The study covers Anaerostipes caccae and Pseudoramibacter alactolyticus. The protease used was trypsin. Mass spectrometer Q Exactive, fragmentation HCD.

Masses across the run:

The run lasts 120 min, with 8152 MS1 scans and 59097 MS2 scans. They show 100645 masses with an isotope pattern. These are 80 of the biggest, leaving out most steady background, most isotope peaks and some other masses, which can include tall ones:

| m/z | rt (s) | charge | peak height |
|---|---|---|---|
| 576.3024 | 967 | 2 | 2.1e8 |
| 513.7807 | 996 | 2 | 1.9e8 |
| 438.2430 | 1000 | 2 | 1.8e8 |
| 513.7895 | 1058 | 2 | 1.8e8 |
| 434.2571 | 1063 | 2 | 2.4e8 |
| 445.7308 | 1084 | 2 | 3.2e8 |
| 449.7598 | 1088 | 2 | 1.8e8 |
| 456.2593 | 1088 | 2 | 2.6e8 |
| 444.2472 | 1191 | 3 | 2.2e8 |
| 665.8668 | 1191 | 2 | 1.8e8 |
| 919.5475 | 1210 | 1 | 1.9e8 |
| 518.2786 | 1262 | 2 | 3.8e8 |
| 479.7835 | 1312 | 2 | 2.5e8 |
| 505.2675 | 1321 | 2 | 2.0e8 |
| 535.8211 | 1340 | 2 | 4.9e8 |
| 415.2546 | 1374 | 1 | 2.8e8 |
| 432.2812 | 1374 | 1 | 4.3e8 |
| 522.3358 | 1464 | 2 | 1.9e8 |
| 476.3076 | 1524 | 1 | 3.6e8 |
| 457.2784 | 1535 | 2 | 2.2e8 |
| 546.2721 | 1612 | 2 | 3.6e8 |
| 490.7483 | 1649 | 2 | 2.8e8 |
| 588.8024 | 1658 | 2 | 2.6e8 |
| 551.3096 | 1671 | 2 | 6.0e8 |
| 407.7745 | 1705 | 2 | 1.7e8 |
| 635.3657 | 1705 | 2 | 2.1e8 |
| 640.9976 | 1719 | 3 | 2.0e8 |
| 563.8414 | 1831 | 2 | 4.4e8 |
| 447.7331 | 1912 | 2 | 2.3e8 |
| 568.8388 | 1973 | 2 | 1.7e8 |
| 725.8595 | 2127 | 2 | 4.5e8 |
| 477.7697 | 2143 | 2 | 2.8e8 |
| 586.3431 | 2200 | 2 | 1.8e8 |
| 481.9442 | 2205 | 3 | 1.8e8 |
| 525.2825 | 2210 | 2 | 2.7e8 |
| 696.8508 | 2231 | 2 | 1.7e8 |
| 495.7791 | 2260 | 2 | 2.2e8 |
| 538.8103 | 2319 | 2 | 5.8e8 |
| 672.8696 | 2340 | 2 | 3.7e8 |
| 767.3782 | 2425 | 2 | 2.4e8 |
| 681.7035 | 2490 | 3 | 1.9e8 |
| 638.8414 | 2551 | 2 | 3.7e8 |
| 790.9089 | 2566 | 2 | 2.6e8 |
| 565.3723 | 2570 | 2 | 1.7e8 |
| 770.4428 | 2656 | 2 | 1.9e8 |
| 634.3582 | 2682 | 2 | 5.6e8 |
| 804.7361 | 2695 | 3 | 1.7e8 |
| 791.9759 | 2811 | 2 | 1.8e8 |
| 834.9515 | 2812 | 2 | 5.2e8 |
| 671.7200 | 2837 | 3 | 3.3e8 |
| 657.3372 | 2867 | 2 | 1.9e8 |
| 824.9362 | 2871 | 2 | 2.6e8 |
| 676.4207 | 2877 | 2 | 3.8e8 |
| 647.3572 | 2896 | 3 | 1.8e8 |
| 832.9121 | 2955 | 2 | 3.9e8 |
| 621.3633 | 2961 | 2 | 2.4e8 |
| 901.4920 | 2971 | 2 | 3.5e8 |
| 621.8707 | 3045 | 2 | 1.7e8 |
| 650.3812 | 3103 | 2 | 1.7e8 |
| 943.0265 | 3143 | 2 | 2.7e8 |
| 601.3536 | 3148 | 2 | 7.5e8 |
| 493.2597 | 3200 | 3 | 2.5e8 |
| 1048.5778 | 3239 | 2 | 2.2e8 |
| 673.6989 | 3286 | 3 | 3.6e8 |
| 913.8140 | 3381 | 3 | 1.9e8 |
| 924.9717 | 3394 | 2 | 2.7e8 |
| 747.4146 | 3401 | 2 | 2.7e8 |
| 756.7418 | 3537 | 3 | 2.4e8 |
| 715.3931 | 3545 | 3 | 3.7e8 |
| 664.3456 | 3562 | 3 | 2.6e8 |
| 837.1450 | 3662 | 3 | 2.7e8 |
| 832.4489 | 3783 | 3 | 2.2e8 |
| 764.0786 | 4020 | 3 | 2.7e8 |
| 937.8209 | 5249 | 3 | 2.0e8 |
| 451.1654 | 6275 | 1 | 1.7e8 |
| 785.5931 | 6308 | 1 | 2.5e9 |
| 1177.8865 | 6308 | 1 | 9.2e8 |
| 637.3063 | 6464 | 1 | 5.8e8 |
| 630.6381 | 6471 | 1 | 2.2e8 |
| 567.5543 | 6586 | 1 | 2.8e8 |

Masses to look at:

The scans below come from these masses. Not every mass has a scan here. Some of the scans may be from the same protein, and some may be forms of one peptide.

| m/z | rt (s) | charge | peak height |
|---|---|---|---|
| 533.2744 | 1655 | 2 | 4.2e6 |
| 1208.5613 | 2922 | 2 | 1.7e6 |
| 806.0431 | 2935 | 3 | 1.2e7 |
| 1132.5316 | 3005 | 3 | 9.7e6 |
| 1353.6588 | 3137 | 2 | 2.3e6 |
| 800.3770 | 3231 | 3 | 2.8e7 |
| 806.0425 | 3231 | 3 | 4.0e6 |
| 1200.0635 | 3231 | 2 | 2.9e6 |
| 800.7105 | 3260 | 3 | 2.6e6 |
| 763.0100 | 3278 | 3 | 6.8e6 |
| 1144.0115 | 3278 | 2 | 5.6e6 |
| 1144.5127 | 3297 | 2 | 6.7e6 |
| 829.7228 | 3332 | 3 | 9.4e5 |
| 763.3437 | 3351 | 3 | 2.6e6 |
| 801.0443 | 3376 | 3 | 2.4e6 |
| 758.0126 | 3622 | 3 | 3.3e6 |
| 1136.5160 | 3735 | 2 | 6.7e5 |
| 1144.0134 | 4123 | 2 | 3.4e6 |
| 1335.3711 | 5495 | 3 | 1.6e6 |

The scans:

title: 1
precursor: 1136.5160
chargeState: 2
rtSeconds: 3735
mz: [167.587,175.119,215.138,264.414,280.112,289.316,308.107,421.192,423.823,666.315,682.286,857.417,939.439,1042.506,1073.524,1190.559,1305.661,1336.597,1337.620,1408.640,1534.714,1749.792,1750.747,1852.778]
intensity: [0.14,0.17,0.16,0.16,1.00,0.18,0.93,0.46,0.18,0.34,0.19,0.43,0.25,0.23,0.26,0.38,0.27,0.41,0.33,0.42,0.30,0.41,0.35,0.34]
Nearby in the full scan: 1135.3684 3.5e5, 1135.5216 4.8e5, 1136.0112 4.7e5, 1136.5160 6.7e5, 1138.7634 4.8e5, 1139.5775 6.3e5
Assigned peaks: 666.315 is y6; 939.439 is y8 +C[Carbamidomethyl]I; 1336.597 is y11 +SFY; 1749.792 is y16; 308.107 is b2 +C[Carbamidomethyl]F; 421.192 is b3 +I; 280.112 is a2; 215.138 is IT internal
Interpretation: C[Carbamidomethyl]FITN[Deamidated]GGIASFYC[Carbamidomethyl]ITAMTDK with an M+1 precursor
P(correct): 0.90

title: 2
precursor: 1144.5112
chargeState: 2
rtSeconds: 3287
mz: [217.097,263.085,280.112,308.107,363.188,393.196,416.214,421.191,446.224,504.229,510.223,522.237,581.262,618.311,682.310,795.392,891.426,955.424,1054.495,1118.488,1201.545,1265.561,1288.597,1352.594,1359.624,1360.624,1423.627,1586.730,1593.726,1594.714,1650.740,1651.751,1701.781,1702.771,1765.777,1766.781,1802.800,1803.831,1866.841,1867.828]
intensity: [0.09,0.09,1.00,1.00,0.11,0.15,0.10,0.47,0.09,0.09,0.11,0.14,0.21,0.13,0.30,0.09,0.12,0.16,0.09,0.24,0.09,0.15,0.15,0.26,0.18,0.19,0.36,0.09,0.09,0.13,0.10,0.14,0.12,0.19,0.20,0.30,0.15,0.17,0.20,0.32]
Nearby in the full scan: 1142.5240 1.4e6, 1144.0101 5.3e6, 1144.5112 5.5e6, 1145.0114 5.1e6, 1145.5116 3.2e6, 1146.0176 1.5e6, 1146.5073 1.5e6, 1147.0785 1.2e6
Assigned peaks: 363.188 is y3 +TDK; 510.223 is y4 +M[Oxidation]; 581.262 is y5 +A; 682.310 is y6 +T; 795.392 is y7 +I; 955.424 is y8 +C[Carbamidomethyl]; 1118.488 is y9 +Y; 1265.561 is y10 +F; 1352.594 is y11 +S; 1423.627 is y12 +A; 1593.726 is y14 +GI; 1650.740 is y15 +G; 1765.777 is y16 +N[Deamidated]; 1866.841 is y17 +T; 308.107 is b2 +C[Carbamidomethyl]F; 421.191 is b3 +I; 522.237 is b4 +T; 446.224 is y4-CH4SO; 618.311 is y6-CH4SO; 891.426 is y8-CH4SO; 1054.495 is y9-CH4SO; 1288.597 is y11-CH4SO; 1359.624 is y12-CH4SO; 1701.781 is y16-CH4SO; 504.229 is b4-H2O; 280.112 is a2; 393.196 is a3; 1360.624 is y12-CH4SO isotope; 1651.751 is y15 isotope; 1702.771 is y16-CH4SO isotope; 1766.781 is y16 isotope
Interpretation: C[Carbamidomethyl]FITN[Deamidated]GGIASFYC[Carbamidomethyl]ITAM[Oxidation]TDK with an M+1 precursor
P(correct): 0.90

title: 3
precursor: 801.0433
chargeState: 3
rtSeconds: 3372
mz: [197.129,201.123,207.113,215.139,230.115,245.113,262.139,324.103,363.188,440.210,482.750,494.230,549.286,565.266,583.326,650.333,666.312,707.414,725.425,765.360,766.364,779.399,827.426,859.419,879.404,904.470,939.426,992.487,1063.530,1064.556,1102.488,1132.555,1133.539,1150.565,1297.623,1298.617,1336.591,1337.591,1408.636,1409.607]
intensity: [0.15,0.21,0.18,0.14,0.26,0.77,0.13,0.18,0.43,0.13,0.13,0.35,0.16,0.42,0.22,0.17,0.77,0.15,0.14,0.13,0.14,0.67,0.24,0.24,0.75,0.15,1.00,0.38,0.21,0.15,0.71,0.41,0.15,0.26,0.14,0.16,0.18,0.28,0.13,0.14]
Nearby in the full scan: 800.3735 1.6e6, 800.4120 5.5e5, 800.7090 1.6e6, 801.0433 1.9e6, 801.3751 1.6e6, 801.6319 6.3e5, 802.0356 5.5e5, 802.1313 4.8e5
Assigned peaks: 262.139 is y2 +DK; 363.188 is y3 +T; 494.230 is y4 +M; 565.266 is y5 +A; 666.312 is y6 +T; 779.399 is y7 +I; 939.426 is y8 +C[Carbamidomethyl]; 1102.488 is y9 +Y; 1336.591 is y11 +SF; 549.286 is b4; 650.333 is b5 +T; 765.360 is b6 +N[Deamidated]; 879.404 is b8 +GG; 440.210 is b8++; 992.487 is b9 +I; 1063.530 is b10 +A; 1150.565 is b11 +S; 1297.623 is b12 +F; 245.113 is y2-NH3; 1132.555 is b11-H2O; 1133.539 is b11-NH3; 197.129 is IT-H2O internal; 215.139 is IT internal; 324.103 is YC[Carbamidomethyl] internal; 766.364 is b6 isotope; 1298.617 is b12 isotope; 1337.591 is y11 isotope
Interpretation: KC[Carbamidomethyl]FITN[Deamidated]GGIASFYC[Carbamidomethyl]ITAMTDK with an M+2 precursor
P(correct): 0.90

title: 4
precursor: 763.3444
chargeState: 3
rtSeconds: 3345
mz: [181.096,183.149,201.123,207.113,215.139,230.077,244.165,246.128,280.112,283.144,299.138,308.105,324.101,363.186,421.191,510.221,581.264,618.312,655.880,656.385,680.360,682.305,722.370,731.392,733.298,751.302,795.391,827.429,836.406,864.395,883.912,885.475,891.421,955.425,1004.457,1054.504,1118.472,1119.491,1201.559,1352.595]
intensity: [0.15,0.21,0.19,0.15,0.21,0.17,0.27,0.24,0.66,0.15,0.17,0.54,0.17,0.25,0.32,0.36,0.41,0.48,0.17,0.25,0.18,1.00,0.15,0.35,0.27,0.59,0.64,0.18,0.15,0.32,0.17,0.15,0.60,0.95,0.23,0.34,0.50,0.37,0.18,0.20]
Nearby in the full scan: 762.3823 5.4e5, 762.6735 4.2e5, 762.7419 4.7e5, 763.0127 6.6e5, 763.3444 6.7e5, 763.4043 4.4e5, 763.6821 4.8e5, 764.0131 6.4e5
Assigned peaks: 363.186 is y3 +TDK; 510.221 is y4 +M[Oxidation]; 581.264 is y5 +A; 682.305 is y6 +T; 795.391 is y7 +I; 955.425 is y8 +C[Carbamidomethyl]; 1118.472 is y9 +Y; 1352.595 is y11 +SF; 308.105 is b2 +C[Carbamidomethyl]F; 421.191 is b3 +I; 751.302 is b7; 864.395 is b8 +I; 618.312 is y6-CH4SO; 731.392 is y7-CH4SO; 891.421 is y8-CH4SO; 1201.559 is y10-CH4SO; 733.298 is b7-H2O; 1004.457 is b10-H2O; 280.112 is a2; 215.139 is IT internal; 230.077 is N[Deamidated]GG internal; 324.101 is YC[Carbamidomethyl] internal
Interpretation: C[Carbamidomethyl]FITN[Deamidated]GGIASFYC[Carbamidomethyl]ITAM[Oxidation]TDK with an M+1 precursor
P(correct): 0.90

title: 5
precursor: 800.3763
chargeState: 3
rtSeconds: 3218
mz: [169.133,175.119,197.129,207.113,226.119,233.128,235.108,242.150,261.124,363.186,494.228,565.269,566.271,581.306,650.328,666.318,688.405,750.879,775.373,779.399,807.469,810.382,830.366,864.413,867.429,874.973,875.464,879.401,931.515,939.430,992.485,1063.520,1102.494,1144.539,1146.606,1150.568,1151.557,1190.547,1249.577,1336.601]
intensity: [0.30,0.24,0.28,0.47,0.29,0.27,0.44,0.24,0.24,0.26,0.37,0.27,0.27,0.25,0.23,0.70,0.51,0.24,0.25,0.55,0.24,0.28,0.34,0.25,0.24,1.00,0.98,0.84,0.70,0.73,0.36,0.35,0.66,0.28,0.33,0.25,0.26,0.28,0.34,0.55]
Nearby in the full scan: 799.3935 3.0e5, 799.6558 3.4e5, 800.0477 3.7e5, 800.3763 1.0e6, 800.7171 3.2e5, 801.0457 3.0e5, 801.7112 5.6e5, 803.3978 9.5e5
Assigned peaks: 363.186 is y3 +TDK; 494.228 is y4 +M; 565.269 is y5 +A; 666.318 is y6 +T; 779.399 is y7 +I; 939.430 is y8 +C[Carbamidomethyl]; 1102.494 is y9 +Y; 1249.577 is y10 +F; 1336.601 is y11 +S; 650.328 is b5; 879.401 is b8 +N[Deamidated]GG; 992.485 is b9 +I; 1063.520 is b10 +A; 1150.568 is b11 +S; 207.113 is SF-CO internal; 235.108 is SF internal; 242.150 is GIA internal
Interpretation: KC[Carbamidomethyl]FITN[Deamidated]GGIASFYC[Carbamidomethyl]ITAMTDK
P(correct): 0.90

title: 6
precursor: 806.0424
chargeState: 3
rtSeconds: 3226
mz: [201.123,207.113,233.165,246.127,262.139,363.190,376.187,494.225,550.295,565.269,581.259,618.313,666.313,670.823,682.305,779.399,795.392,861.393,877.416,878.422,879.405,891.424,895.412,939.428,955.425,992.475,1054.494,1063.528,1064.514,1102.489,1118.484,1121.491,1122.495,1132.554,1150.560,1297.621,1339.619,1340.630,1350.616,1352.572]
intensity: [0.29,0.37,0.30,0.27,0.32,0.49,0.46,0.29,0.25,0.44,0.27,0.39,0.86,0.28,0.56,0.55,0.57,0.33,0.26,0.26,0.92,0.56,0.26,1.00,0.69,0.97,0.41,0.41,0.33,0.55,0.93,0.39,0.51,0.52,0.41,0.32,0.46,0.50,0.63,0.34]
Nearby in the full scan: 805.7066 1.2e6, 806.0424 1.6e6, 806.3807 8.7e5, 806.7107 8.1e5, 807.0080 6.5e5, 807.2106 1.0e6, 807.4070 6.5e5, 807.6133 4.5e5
Assigned peaks: 262.139 is y2 +DK; 363.190 is y3 +T; 581.259 is y5 +AM[Oxidation]; 682.305 is y6 +T; 795.392 is y7 +I; 955.425 is y8 +C[Carbamidomethyl]; 1118.484 is y9 +Y; 1352.572 is y11 +SF; 879.405 is b8; 992.475 is b9 +I; 1063.528 is b10 +A; 1150.560 is b11 +S; 1297.621 is b12 +F; 618.313 is y6-CH4SO; 891.424 is y8-CH4SO; 861.393 is b8-H2O; 1132.554 is b11-H2O
Interpretation: KC[Carbamidomethyl]FITN[Deamidated]GGIASFYC[Carbamidomethyl]ITAM[Oxidation]TDK with an M+1 precursor
P(correct): 0.90

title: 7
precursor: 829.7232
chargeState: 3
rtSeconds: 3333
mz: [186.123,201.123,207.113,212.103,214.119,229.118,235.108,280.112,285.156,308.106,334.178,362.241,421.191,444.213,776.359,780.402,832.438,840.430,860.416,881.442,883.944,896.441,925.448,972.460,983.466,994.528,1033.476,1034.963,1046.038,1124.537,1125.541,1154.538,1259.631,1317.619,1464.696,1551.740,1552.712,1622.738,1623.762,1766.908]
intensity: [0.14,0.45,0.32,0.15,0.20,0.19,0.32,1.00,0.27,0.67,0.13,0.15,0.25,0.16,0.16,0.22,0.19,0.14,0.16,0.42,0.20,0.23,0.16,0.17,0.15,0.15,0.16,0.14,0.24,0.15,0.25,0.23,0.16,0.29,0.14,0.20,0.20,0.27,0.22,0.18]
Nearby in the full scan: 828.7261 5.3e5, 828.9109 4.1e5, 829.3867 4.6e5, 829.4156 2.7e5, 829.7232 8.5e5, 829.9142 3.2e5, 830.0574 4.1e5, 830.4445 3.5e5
Assigned peaks: 362.241 is y3 +KSK; 780.402 is y7; 881.442 is y8 +T; 994.528 is y9 +I; 1154.538 is y10 +C[Carbamidomethyl]; 1317.619 is y11 +Y; 1464.696 is y12 +F; 1551.740 is y13 +S; 776.359 is y13++; 1622.738 is y14 +A; 925.448 is y17++ +GGI; 1033.476 is y19++ +TN[Deamidated]; 308.106 is b2 +C[Carbamidomethyl]F; 421.191 is b3 +I; 280.112 is a2; 207.113 is SF-CO internal; 235.108 is SF internal
Interpretation: C[Carbamidomethyl]FITN[Deamidated]GGIASFYC[Carbamidomethyl]ITAMTDKSK with an M+1 precursor
P(correct): 0.90

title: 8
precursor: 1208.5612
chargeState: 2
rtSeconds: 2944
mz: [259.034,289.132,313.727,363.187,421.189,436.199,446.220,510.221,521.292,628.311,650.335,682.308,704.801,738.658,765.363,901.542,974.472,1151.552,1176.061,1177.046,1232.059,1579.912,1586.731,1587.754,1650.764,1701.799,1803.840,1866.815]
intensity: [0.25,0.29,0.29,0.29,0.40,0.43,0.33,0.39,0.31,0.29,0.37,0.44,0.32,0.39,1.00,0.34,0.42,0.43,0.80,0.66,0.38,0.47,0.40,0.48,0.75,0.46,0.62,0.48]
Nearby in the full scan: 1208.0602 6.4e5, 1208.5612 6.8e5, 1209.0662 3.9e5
Assigned peaks: 363.187 is y3 +TDK; 510.221 is y4 +M[Oxidation]; 682.308 is y6 +TA; 1650.764 is y15; 1866.815 is y17 +TN[Deamidated]; 289.132 is b2 +KC[Carbamidomethyl]; 436.199 is b3 +F; 650.335 is b5 +IT; 765.363 is b6 +N[Deamidated]; 446.220 is y4-CH4SO; 974.472 is b9-H2O; 1176.061 is parent-CH4SO++; 421.189 is C[Carbamidomethyl]FI internal
Interpretation: KC[Carbamidomethyl]FITN[Deamidated]GGIASFYC[Carbamidomethyl]ITAM[Oxidation]TDK with an M+1 precursor
P(correct): 0.85

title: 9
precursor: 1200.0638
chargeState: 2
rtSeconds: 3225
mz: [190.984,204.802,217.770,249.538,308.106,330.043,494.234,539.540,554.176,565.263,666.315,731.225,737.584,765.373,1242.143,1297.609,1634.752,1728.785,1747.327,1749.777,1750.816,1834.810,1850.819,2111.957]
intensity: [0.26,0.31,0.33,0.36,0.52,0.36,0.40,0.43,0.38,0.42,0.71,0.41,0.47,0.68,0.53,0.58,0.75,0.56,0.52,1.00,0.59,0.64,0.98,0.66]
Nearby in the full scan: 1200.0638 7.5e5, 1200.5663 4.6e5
The same neutral mass as scan 5, in a different charge state and at about the same time. Recurring here: that scan's y4, y5 and y6.
Assigned peaks: 494.234 is y4; 565.263 is y5 +A; 666.315 is y6 +T; 1634.752 is y15; 1749.777 is y16 +N[Deamidated]; 1850.819 is y17 +T; 765.373 is b6; 1297.609 is b12; 308.106 is C[Carbamidomethyl]F internal
Interpretation: KC[Carbamidomethyl]FITN[Deamidated]GGIASFYC[Carbamidomethyl]ITAMTDK
P(correct): 0.90

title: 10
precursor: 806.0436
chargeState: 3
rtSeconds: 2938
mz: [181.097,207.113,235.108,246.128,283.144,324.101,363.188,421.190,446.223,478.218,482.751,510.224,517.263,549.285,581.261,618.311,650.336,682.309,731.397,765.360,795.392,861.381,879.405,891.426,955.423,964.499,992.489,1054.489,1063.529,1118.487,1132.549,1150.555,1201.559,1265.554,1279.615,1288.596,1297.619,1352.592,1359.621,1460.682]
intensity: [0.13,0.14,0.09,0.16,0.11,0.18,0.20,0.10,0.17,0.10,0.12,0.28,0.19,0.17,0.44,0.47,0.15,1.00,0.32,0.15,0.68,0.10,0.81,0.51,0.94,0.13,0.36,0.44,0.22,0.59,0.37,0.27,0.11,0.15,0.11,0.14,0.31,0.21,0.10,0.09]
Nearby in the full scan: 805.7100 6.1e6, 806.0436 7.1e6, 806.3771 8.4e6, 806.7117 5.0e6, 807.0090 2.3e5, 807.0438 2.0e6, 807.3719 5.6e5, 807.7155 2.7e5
Assigned peaks: 363.188 is y3 +TDK; 510.224 is y4 +M[Oxidation]; 581.261 is y5 +A; 682.309 is y6 +T; 795.392 is y7 +I; 955.423 is y8 +C[Carbamidomethyl]; 478.218 is y8++; 1118.487 is y9 +Y; 1265.554 is y10 +F; 1352.592 is y11 +S; 549.285 is b4; 650.336 is b5 +T; 765.360 is b6 +N[Deamidated]; 879.405 is b8 +GG; 992.489 is b9 +I; 1063.529 is b10 +A; 1150.555 is b11 +S; 1297.619 is b12 +F; 1460.682 is b13 +Y; 446.223 is y4-CH4SO; 517.263 is y5-CH4SO; 618.311 is y6-CH4SO; 731.397 is y7-CH4SO; 891.426 is y8-CH4SO; 1054.489 is y9-CH4SO; 1201.559 is y10-CH4SO; 1288.596 is y11-CH4SO; 1359.621 is y12-CH4SO; 1132.549 is b11-H2O; 1279.615 is b12-H2O; 964.499 is a9; 207.113 is SF-CO internal; 235.108 is SF internal; 324.101 is YC[Carbamidomethyl] internal; 421.190 is C[Carbamidomethyl]FI internal
Interpretation: KC[Carbamidomethyl]FITN[Deamidated]GGIASFYC[Carbamidomethyl]ITAM[Oxidation]TDK with an M+1 precursor
P(correct): 0.90

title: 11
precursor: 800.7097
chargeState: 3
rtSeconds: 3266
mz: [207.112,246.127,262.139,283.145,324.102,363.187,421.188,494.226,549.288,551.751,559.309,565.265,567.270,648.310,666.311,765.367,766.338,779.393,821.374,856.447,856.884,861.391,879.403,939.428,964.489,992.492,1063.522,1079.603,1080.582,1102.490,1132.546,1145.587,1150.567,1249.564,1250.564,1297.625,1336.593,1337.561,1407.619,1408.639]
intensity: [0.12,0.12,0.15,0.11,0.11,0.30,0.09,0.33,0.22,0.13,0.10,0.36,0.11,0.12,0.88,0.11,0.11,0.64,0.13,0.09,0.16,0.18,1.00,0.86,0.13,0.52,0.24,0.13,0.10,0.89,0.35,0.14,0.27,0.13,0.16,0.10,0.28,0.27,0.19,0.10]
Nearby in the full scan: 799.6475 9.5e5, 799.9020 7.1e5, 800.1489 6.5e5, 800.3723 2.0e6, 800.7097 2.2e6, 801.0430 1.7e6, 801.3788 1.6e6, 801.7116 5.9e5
Assigned peaks: 262.139 is y2 +DK; 363.187 is y3 +T; 494.226 is y4 +M; 565.265 is y5 +A; 666.311 is y6 +T; 779.393 is y7 +I; 939.428 is y8 +C[Carbamidomethyl]; 1102.490 is y9 +Y; 551.751 is y9++; 1249.564 is y10 +F; 1336.593 is y11 +S; 1407.619 is y12 +A; 549.288 is b4; 765.367 is b6 +TN[Deamidated]; 879.403 is b8 +GG; 992.492 is b9 +I; 1063.522 is b10 +A; 1150.567 is b11 +S; 1297.625 is b12 +F; 648.310 is y6-H2O; 861.391 is b8-H2O; 1132.546 is b11-H2O; 567.270 is b11-NH3++; 964.489 is a9; 324.102 is YC[Carbamidomethyl] internal; 421.188 is C[Carbamidomethyl]FI internal; 1250.564 is y10 isotope
Interpretation: KC[Carbamidomethyl]FITN[Deamidated]GGIASFYC[Carbamidomethyl]ITAMTDK with an M+1 precursor
P(correct): 0.90

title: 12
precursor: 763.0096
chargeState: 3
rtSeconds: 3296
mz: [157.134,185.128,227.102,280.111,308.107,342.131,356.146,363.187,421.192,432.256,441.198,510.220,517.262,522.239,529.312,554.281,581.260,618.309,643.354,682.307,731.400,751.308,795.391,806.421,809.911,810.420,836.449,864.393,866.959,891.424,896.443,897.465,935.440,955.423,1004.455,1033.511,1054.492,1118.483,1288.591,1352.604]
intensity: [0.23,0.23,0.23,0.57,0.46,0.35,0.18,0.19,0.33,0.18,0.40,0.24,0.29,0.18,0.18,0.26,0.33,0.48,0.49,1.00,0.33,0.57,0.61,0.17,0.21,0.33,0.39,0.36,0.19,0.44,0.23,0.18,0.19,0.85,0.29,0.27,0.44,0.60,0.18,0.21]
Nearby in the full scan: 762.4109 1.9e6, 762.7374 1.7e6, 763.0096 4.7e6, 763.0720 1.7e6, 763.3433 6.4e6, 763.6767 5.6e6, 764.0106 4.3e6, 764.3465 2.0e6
Assigned peaks: 363.187 is y3 +TDK; 510.220 is y4 +M[Oxidation]; 581.260 is y5 +A; 682.307 is y6 +T; 795.391 is y7 +I; 955.423 is y8 +C[Carbamidomethyl]; 1118.483 is y9 +Y; 308.107 is b2 +C[Carbamidomethyl]F; 421.192 is b3 +I; 522.239 is b4 +T; 751.308 is b7 +N[Deamidated]GG; 864.393 is b8 +I; 517.262 is y5-CH4SO; 618.309 is y6-CH4SO; 891.424 is y8-CH4SO; 1054.492 is y9-CH4SO; 1288.591 is y11-CH4SO; 1004.455 is b10-H2O; 280.111 is a2; 157.134 is IA-CO internal; 185.128 is IA internal
Interpretation: C[Carbamidomethyl]FITN[Deamidated]GGIASFYC[Carbamidomethyl]ITAM[Oxidation]TDK
P(correct): 0.95

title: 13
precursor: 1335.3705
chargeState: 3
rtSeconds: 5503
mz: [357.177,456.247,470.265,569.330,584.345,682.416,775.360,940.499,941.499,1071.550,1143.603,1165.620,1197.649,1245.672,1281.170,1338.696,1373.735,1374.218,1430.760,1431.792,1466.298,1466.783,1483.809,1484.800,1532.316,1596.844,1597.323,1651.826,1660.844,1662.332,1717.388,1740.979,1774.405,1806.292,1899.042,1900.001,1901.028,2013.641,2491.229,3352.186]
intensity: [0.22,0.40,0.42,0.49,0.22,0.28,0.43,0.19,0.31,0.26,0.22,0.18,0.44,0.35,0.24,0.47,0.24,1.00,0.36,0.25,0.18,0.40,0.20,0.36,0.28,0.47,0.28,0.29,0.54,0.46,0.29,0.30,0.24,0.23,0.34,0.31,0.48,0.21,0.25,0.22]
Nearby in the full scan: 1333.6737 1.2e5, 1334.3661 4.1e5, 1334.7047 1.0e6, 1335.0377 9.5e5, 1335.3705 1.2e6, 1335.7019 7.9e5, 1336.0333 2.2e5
Assigned peaks: 1484.800 is y14; 1900.001 is y19; 1143.603 is y23++; 1245.672 is y25++ +GF; 1281.170 is y26++ +A; 1338.696 is y27++ +D; 1374.218 is y28++ +A; 1430.760 is y29++ +I; 1466.298 is y30++ +A; 1660.844 is y33++ +EEM; 1717.388 is y34++ +I; 456.247 is b5; 569.330 is b6 +L; 682.416 is b7 +I; 940.499 is b9 +EE; 1071.550 is b10 +M; 1466.783 is y14-H2O; 941.499 is y19-H2O++; 1651.826 is y33-H2O++; 357.177 is DVAA internal
Interpretation: VDVAALIEEMAIADAGFATTISASGLGTKPVLIAGN[Deamidated]EEQK with an M+2 precursor
P(correct): 0.70
Lower-ranked matches: VDVAALIEEMAIADAGFATTISASGLGTKPVLIAGNEEQ[Deamidated]K with an M+2 precursor - 0.20

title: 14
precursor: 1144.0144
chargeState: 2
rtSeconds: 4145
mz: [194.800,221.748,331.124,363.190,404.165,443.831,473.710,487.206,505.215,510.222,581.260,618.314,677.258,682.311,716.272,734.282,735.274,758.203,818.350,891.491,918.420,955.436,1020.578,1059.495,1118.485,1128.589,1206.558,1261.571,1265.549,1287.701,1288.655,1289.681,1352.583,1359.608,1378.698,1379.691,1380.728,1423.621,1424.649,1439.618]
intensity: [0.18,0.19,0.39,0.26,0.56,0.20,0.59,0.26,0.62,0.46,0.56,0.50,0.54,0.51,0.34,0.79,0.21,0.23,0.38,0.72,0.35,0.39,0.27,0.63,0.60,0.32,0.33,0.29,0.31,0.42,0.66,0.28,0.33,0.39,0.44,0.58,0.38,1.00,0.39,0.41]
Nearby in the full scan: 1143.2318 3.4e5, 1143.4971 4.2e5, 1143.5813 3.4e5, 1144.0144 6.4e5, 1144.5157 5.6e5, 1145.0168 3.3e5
Same neutral mass as scan 12, in a different charge state, but 14 min later. Recurring here: that scan's y3, y4, y5, y6 and y9.
Assigned peaks: 363.190 is y3 +TDK; 510.222 is y4 +M[Oxidation]; 581.260 is y5 +A; 682.311 is y6 +T; 1118.485 is y9 +YC[Carbamidomethyl]I; 1265.549 is y10 +F; 1352.583 is y11 +S; 1423.621 is y12 +A; 618.314 is y6-CH4SO; 677.258 is b6-NH3; 734.282 is b7-NH3; 331.124 is TN[Deamidated]GG internal
Interpretation: C[Carbamidomethyl]FITN[Deamidated]GGIASFYC[Carbamidomethyl]ITAM[Oxidation]TDK
P(correct): 0.90

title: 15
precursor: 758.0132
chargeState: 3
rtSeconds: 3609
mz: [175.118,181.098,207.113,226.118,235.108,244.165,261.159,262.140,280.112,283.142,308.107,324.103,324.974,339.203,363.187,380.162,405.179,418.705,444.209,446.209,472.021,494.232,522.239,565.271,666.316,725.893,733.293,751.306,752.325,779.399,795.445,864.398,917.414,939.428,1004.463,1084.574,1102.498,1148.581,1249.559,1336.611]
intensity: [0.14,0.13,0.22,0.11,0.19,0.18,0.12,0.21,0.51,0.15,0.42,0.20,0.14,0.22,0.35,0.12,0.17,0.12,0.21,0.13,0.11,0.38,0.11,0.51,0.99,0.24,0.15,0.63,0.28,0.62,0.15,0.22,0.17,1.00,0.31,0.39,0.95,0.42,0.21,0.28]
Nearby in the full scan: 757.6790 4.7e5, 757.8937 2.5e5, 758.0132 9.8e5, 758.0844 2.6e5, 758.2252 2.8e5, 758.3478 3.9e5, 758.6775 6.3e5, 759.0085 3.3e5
Assigned peaks: 262.140 is y2 +DK; 363.187 is y3 +T; 494.232 is y4 +M; 565.271 is y5 +A; 666.316 is y6 +T; 779.399 is y7 +I; 939.428 is y8 +C[Carbamidomethyl]; 1102.498 is y9 +Y; 1249.559 is y10 +F; 1336.611 is y11 +S; 308.107 is b2 +C[Carbamidomethyl]F; 522.239 is b4 +IT; 751.306 is b7 +N[Deamidated]GG; 864.398 is b8 +I; 733.293 is b7-H2O; 917.414 is b9-H2O; 1004.463 is b10-H2O; 280.112 is a2; 207.113 is SF-CO internal; 235.108 is SF internal; 261.159 is FI internal; 324.103 is YC[Carbamidomethyl] internal; 405.179 is TAMT internal; 446.209 is C[Carbamidomethyl]ITA internal
Interpretation: C[Carbamidomethyl]FITN[Deamidated]GGIASFYC[Carbamidomethyl]ITAMTDK with an M+1 precursor
P(correct): 0.90

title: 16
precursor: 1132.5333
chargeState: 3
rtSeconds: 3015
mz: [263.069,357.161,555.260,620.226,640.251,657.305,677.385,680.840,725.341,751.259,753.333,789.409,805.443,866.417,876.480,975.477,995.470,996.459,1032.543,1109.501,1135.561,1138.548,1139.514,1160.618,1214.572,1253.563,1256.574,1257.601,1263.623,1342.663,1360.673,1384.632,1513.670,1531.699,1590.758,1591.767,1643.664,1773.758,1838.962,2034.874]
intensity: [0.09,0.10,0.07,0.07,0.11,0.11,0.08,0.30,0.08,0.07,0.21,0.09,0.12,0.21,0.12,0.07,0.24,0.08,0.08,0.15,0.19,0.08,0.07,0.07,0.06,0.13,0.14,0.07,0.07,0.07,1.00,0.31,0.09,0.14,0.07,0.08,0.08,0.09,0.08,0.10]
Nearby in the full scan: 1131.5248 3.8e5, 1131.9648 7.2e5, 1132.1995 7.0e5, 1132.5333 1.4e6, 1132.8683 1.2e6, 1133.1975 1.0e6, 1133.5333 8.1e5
Assigned peaks: 677.385 is y7; 805.443 is y9 +GA; 876.480 is y10 +A; 1135.561 is y13 +GSD; 1263.623 is y15 +GA; 1360.673 is y16 +P; 680.840 is y16++; 1590.758 is y18 +TE; 640.251 is b5; 753.333 is b6 +I; 866.417 is b7 +I; 995.470 is b8 +E; 1109.501 is b10 +GG; 555.260 is b10++; 1256.574 is b11 +F; 657.305 is b12++ +G; 1384.632 is b13 +A; 1531.699 is b14 +F; 1342.663 is y16-H2O; 725.341 is a6; 1591.767 is y18 isotope
Interpretation: HVC[Carbamidomethyl]DQIIEGGFGAFC[Carbamidomethyl]LTEPGAGSDAGAGTTTAVK with an M+1 precursor
P(correct): 0.90

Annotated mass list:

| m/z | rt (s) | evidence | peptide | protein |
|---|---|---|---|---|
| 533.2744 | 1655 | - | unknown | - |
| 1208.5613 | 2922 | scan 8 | KC[Carbamidomethyl]FITN[Deamidated]GGIASFYC[Carbamidomethyl]ITAM[Oxidation]TDK with an M+1 precursor | Acyl-CoA dehydrogenase, C-terminal domain protein (B0MCQ4) |
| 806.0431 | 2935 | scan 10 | KC[Carbamidomethyl]FITN[Deamidated]GGIASFYC[Carbamidomethyl]ITAM[Oxidation]TDK with an M+1 precursor | Acyl-CoA dehydrogenase, C-terminal domain protein (B0MCQ4) |
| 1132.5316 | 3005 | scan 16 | HVC[Carbamidomethyl]DQIIEGGFGAFC[Carbamidomethyl]LTEPGAGSDAGAGTTTAVK with an M+1 precursor | Acyl-CoA dehydrogenase, C-terminal domain protein (B0MCQ4) |
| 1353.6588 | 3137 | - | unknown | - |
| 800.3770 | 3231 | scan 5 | KC[Carbamidomethyl]FITN[Deamidated]GGIASFYC[Carbamidomethyl]ITAMTDK | Acyl-CoA dehydrogenase, C-terminal domain protein (B0MCQ4) |
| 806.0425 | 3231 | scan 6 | KC[Carbamidomethyl]FITN[Deamidated]GGIASFYC[Carbamidomethyl]ITAM[Oxidation]TDK with an M+1 precursor | Acyl-CoA dehydrogenase, C-terminal domain protein (B0MCQ4) |
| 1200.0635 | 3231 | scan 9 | KC[Carbamidomethyl]FITN[Deamidated]GGIASFYC[Carbamidomethyl]ITAMTDK | Acyl-CoA dehydrogenase, C-terminal domain protein (B0MCQ4) |
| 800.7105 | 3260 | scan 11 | KC[Carbamidomethyl]FITN[Deamidated]GGIASFYC[Carbamidomethyl]ITAMTDK with an M+1 precursor | Acyl-CoA dehydrogenase, C-terminal domain protein (B0MCQ4) |
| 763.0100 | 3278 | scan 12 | C[Carbamidomethyl]FITN[Deamidated]GGIASFYC[Carbamidomethyl]ITAM[Oxidation]TDK | Acyl-CoA dehydrogenase, C-terminal domain protein (B0MCQ4) |
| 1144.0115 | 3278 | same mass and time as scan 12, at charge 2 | C[Carbamidomethyl]FITN[Deamidated]GGIASFYC[Carbamidomethyl]ITAM[Oxidation]TDK | Acyl-CoA dehydrogenase, C-terminal domain protein (B0MCQ4) |
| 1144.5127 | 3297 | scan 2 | C[Carbamidomethyl]FITN[Deamidated]GGIASFYC[Carbamidomethyl]ITAM[Oxidation]TDK with an M+1 precursor | Acyl-CoA dehydrogenase, C-terminal domain protein (B0MCQ4) |
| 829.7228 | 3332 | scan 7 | C[Carbamidomethyl]FITN[Deamidated]GGIASFYC[Carbamidomethyl]ITAMTDKSK with an M+1 precursor | Acyl-CoA dehydrogenase, C-terminal domain protein (B0MCQ4) |
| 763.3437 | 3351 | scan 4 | C[Carbamidomethyl]FITN[Deamidated]GGIASFYC[Carbamidomethyl]ITAM[Oxidation]TDK with an M+1 precursor | Acyl-CoA dehydrogenase, C-terminal domain protein (B0MCQ4) |
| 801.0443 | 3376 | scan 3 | KC[Carbamidomethyl]FITN[Deamidated]GGIASFYC[Carbamidomethyl]ITAMTDK with an M+2 precursor | Acyl-CoA dehydrogenase, C-terminal domain protein (B0MCQ4) |
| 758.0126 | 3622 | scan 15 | C[Carbamidomethyl]FITN[Deamidated]GGIASFYC[Carbamidomethyl]ITAMTDK with an M+1 precursor | Acyl-CoA dehydrogenase, C-terminal domain protein (B0MCQ4) |
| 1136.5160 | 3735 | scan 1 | C[Carbamidomethyl]FITN[Deamidated]GGIASFYC[Carbamidomethyl]ITAMTDK with an M+1 precursor | Acyl-CoA dehydrogenase, C-terminal domain protein (B0MCQ4) |
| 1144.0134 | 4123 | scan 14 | C[Carbamidomethyl]FITN[Deamidated]GGIASFYC[Carbamidomethyl]ITAM[Oxidation]TDK | Acyl-CoA dehydrogenase, C-terminal domain protein (B0MCQ4) |
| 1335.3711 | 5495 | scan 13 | VDVAALIEEMAIADAGFATTISASGLGTKPVLIAGN[Deamidated]EEQK with an M+2 precursor (uncertain) | Acyl-CoA dehydrogenase, C-terminal domain protein (B0MCQ4) |

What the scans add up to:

- Scans 1, 2, 3, 4, 5, 6, 7, 8, 9, 10, 11, 12, 13, 14, 15 and 16: 5 peptides of Acyl-CoA dehydrogenase, C-terminal domain protein (ANACAC_01346, B0MCQ4, Anaerostipes caccae). These scans cover residues 67-106, 108-141 and 152-174 of its 378 residues.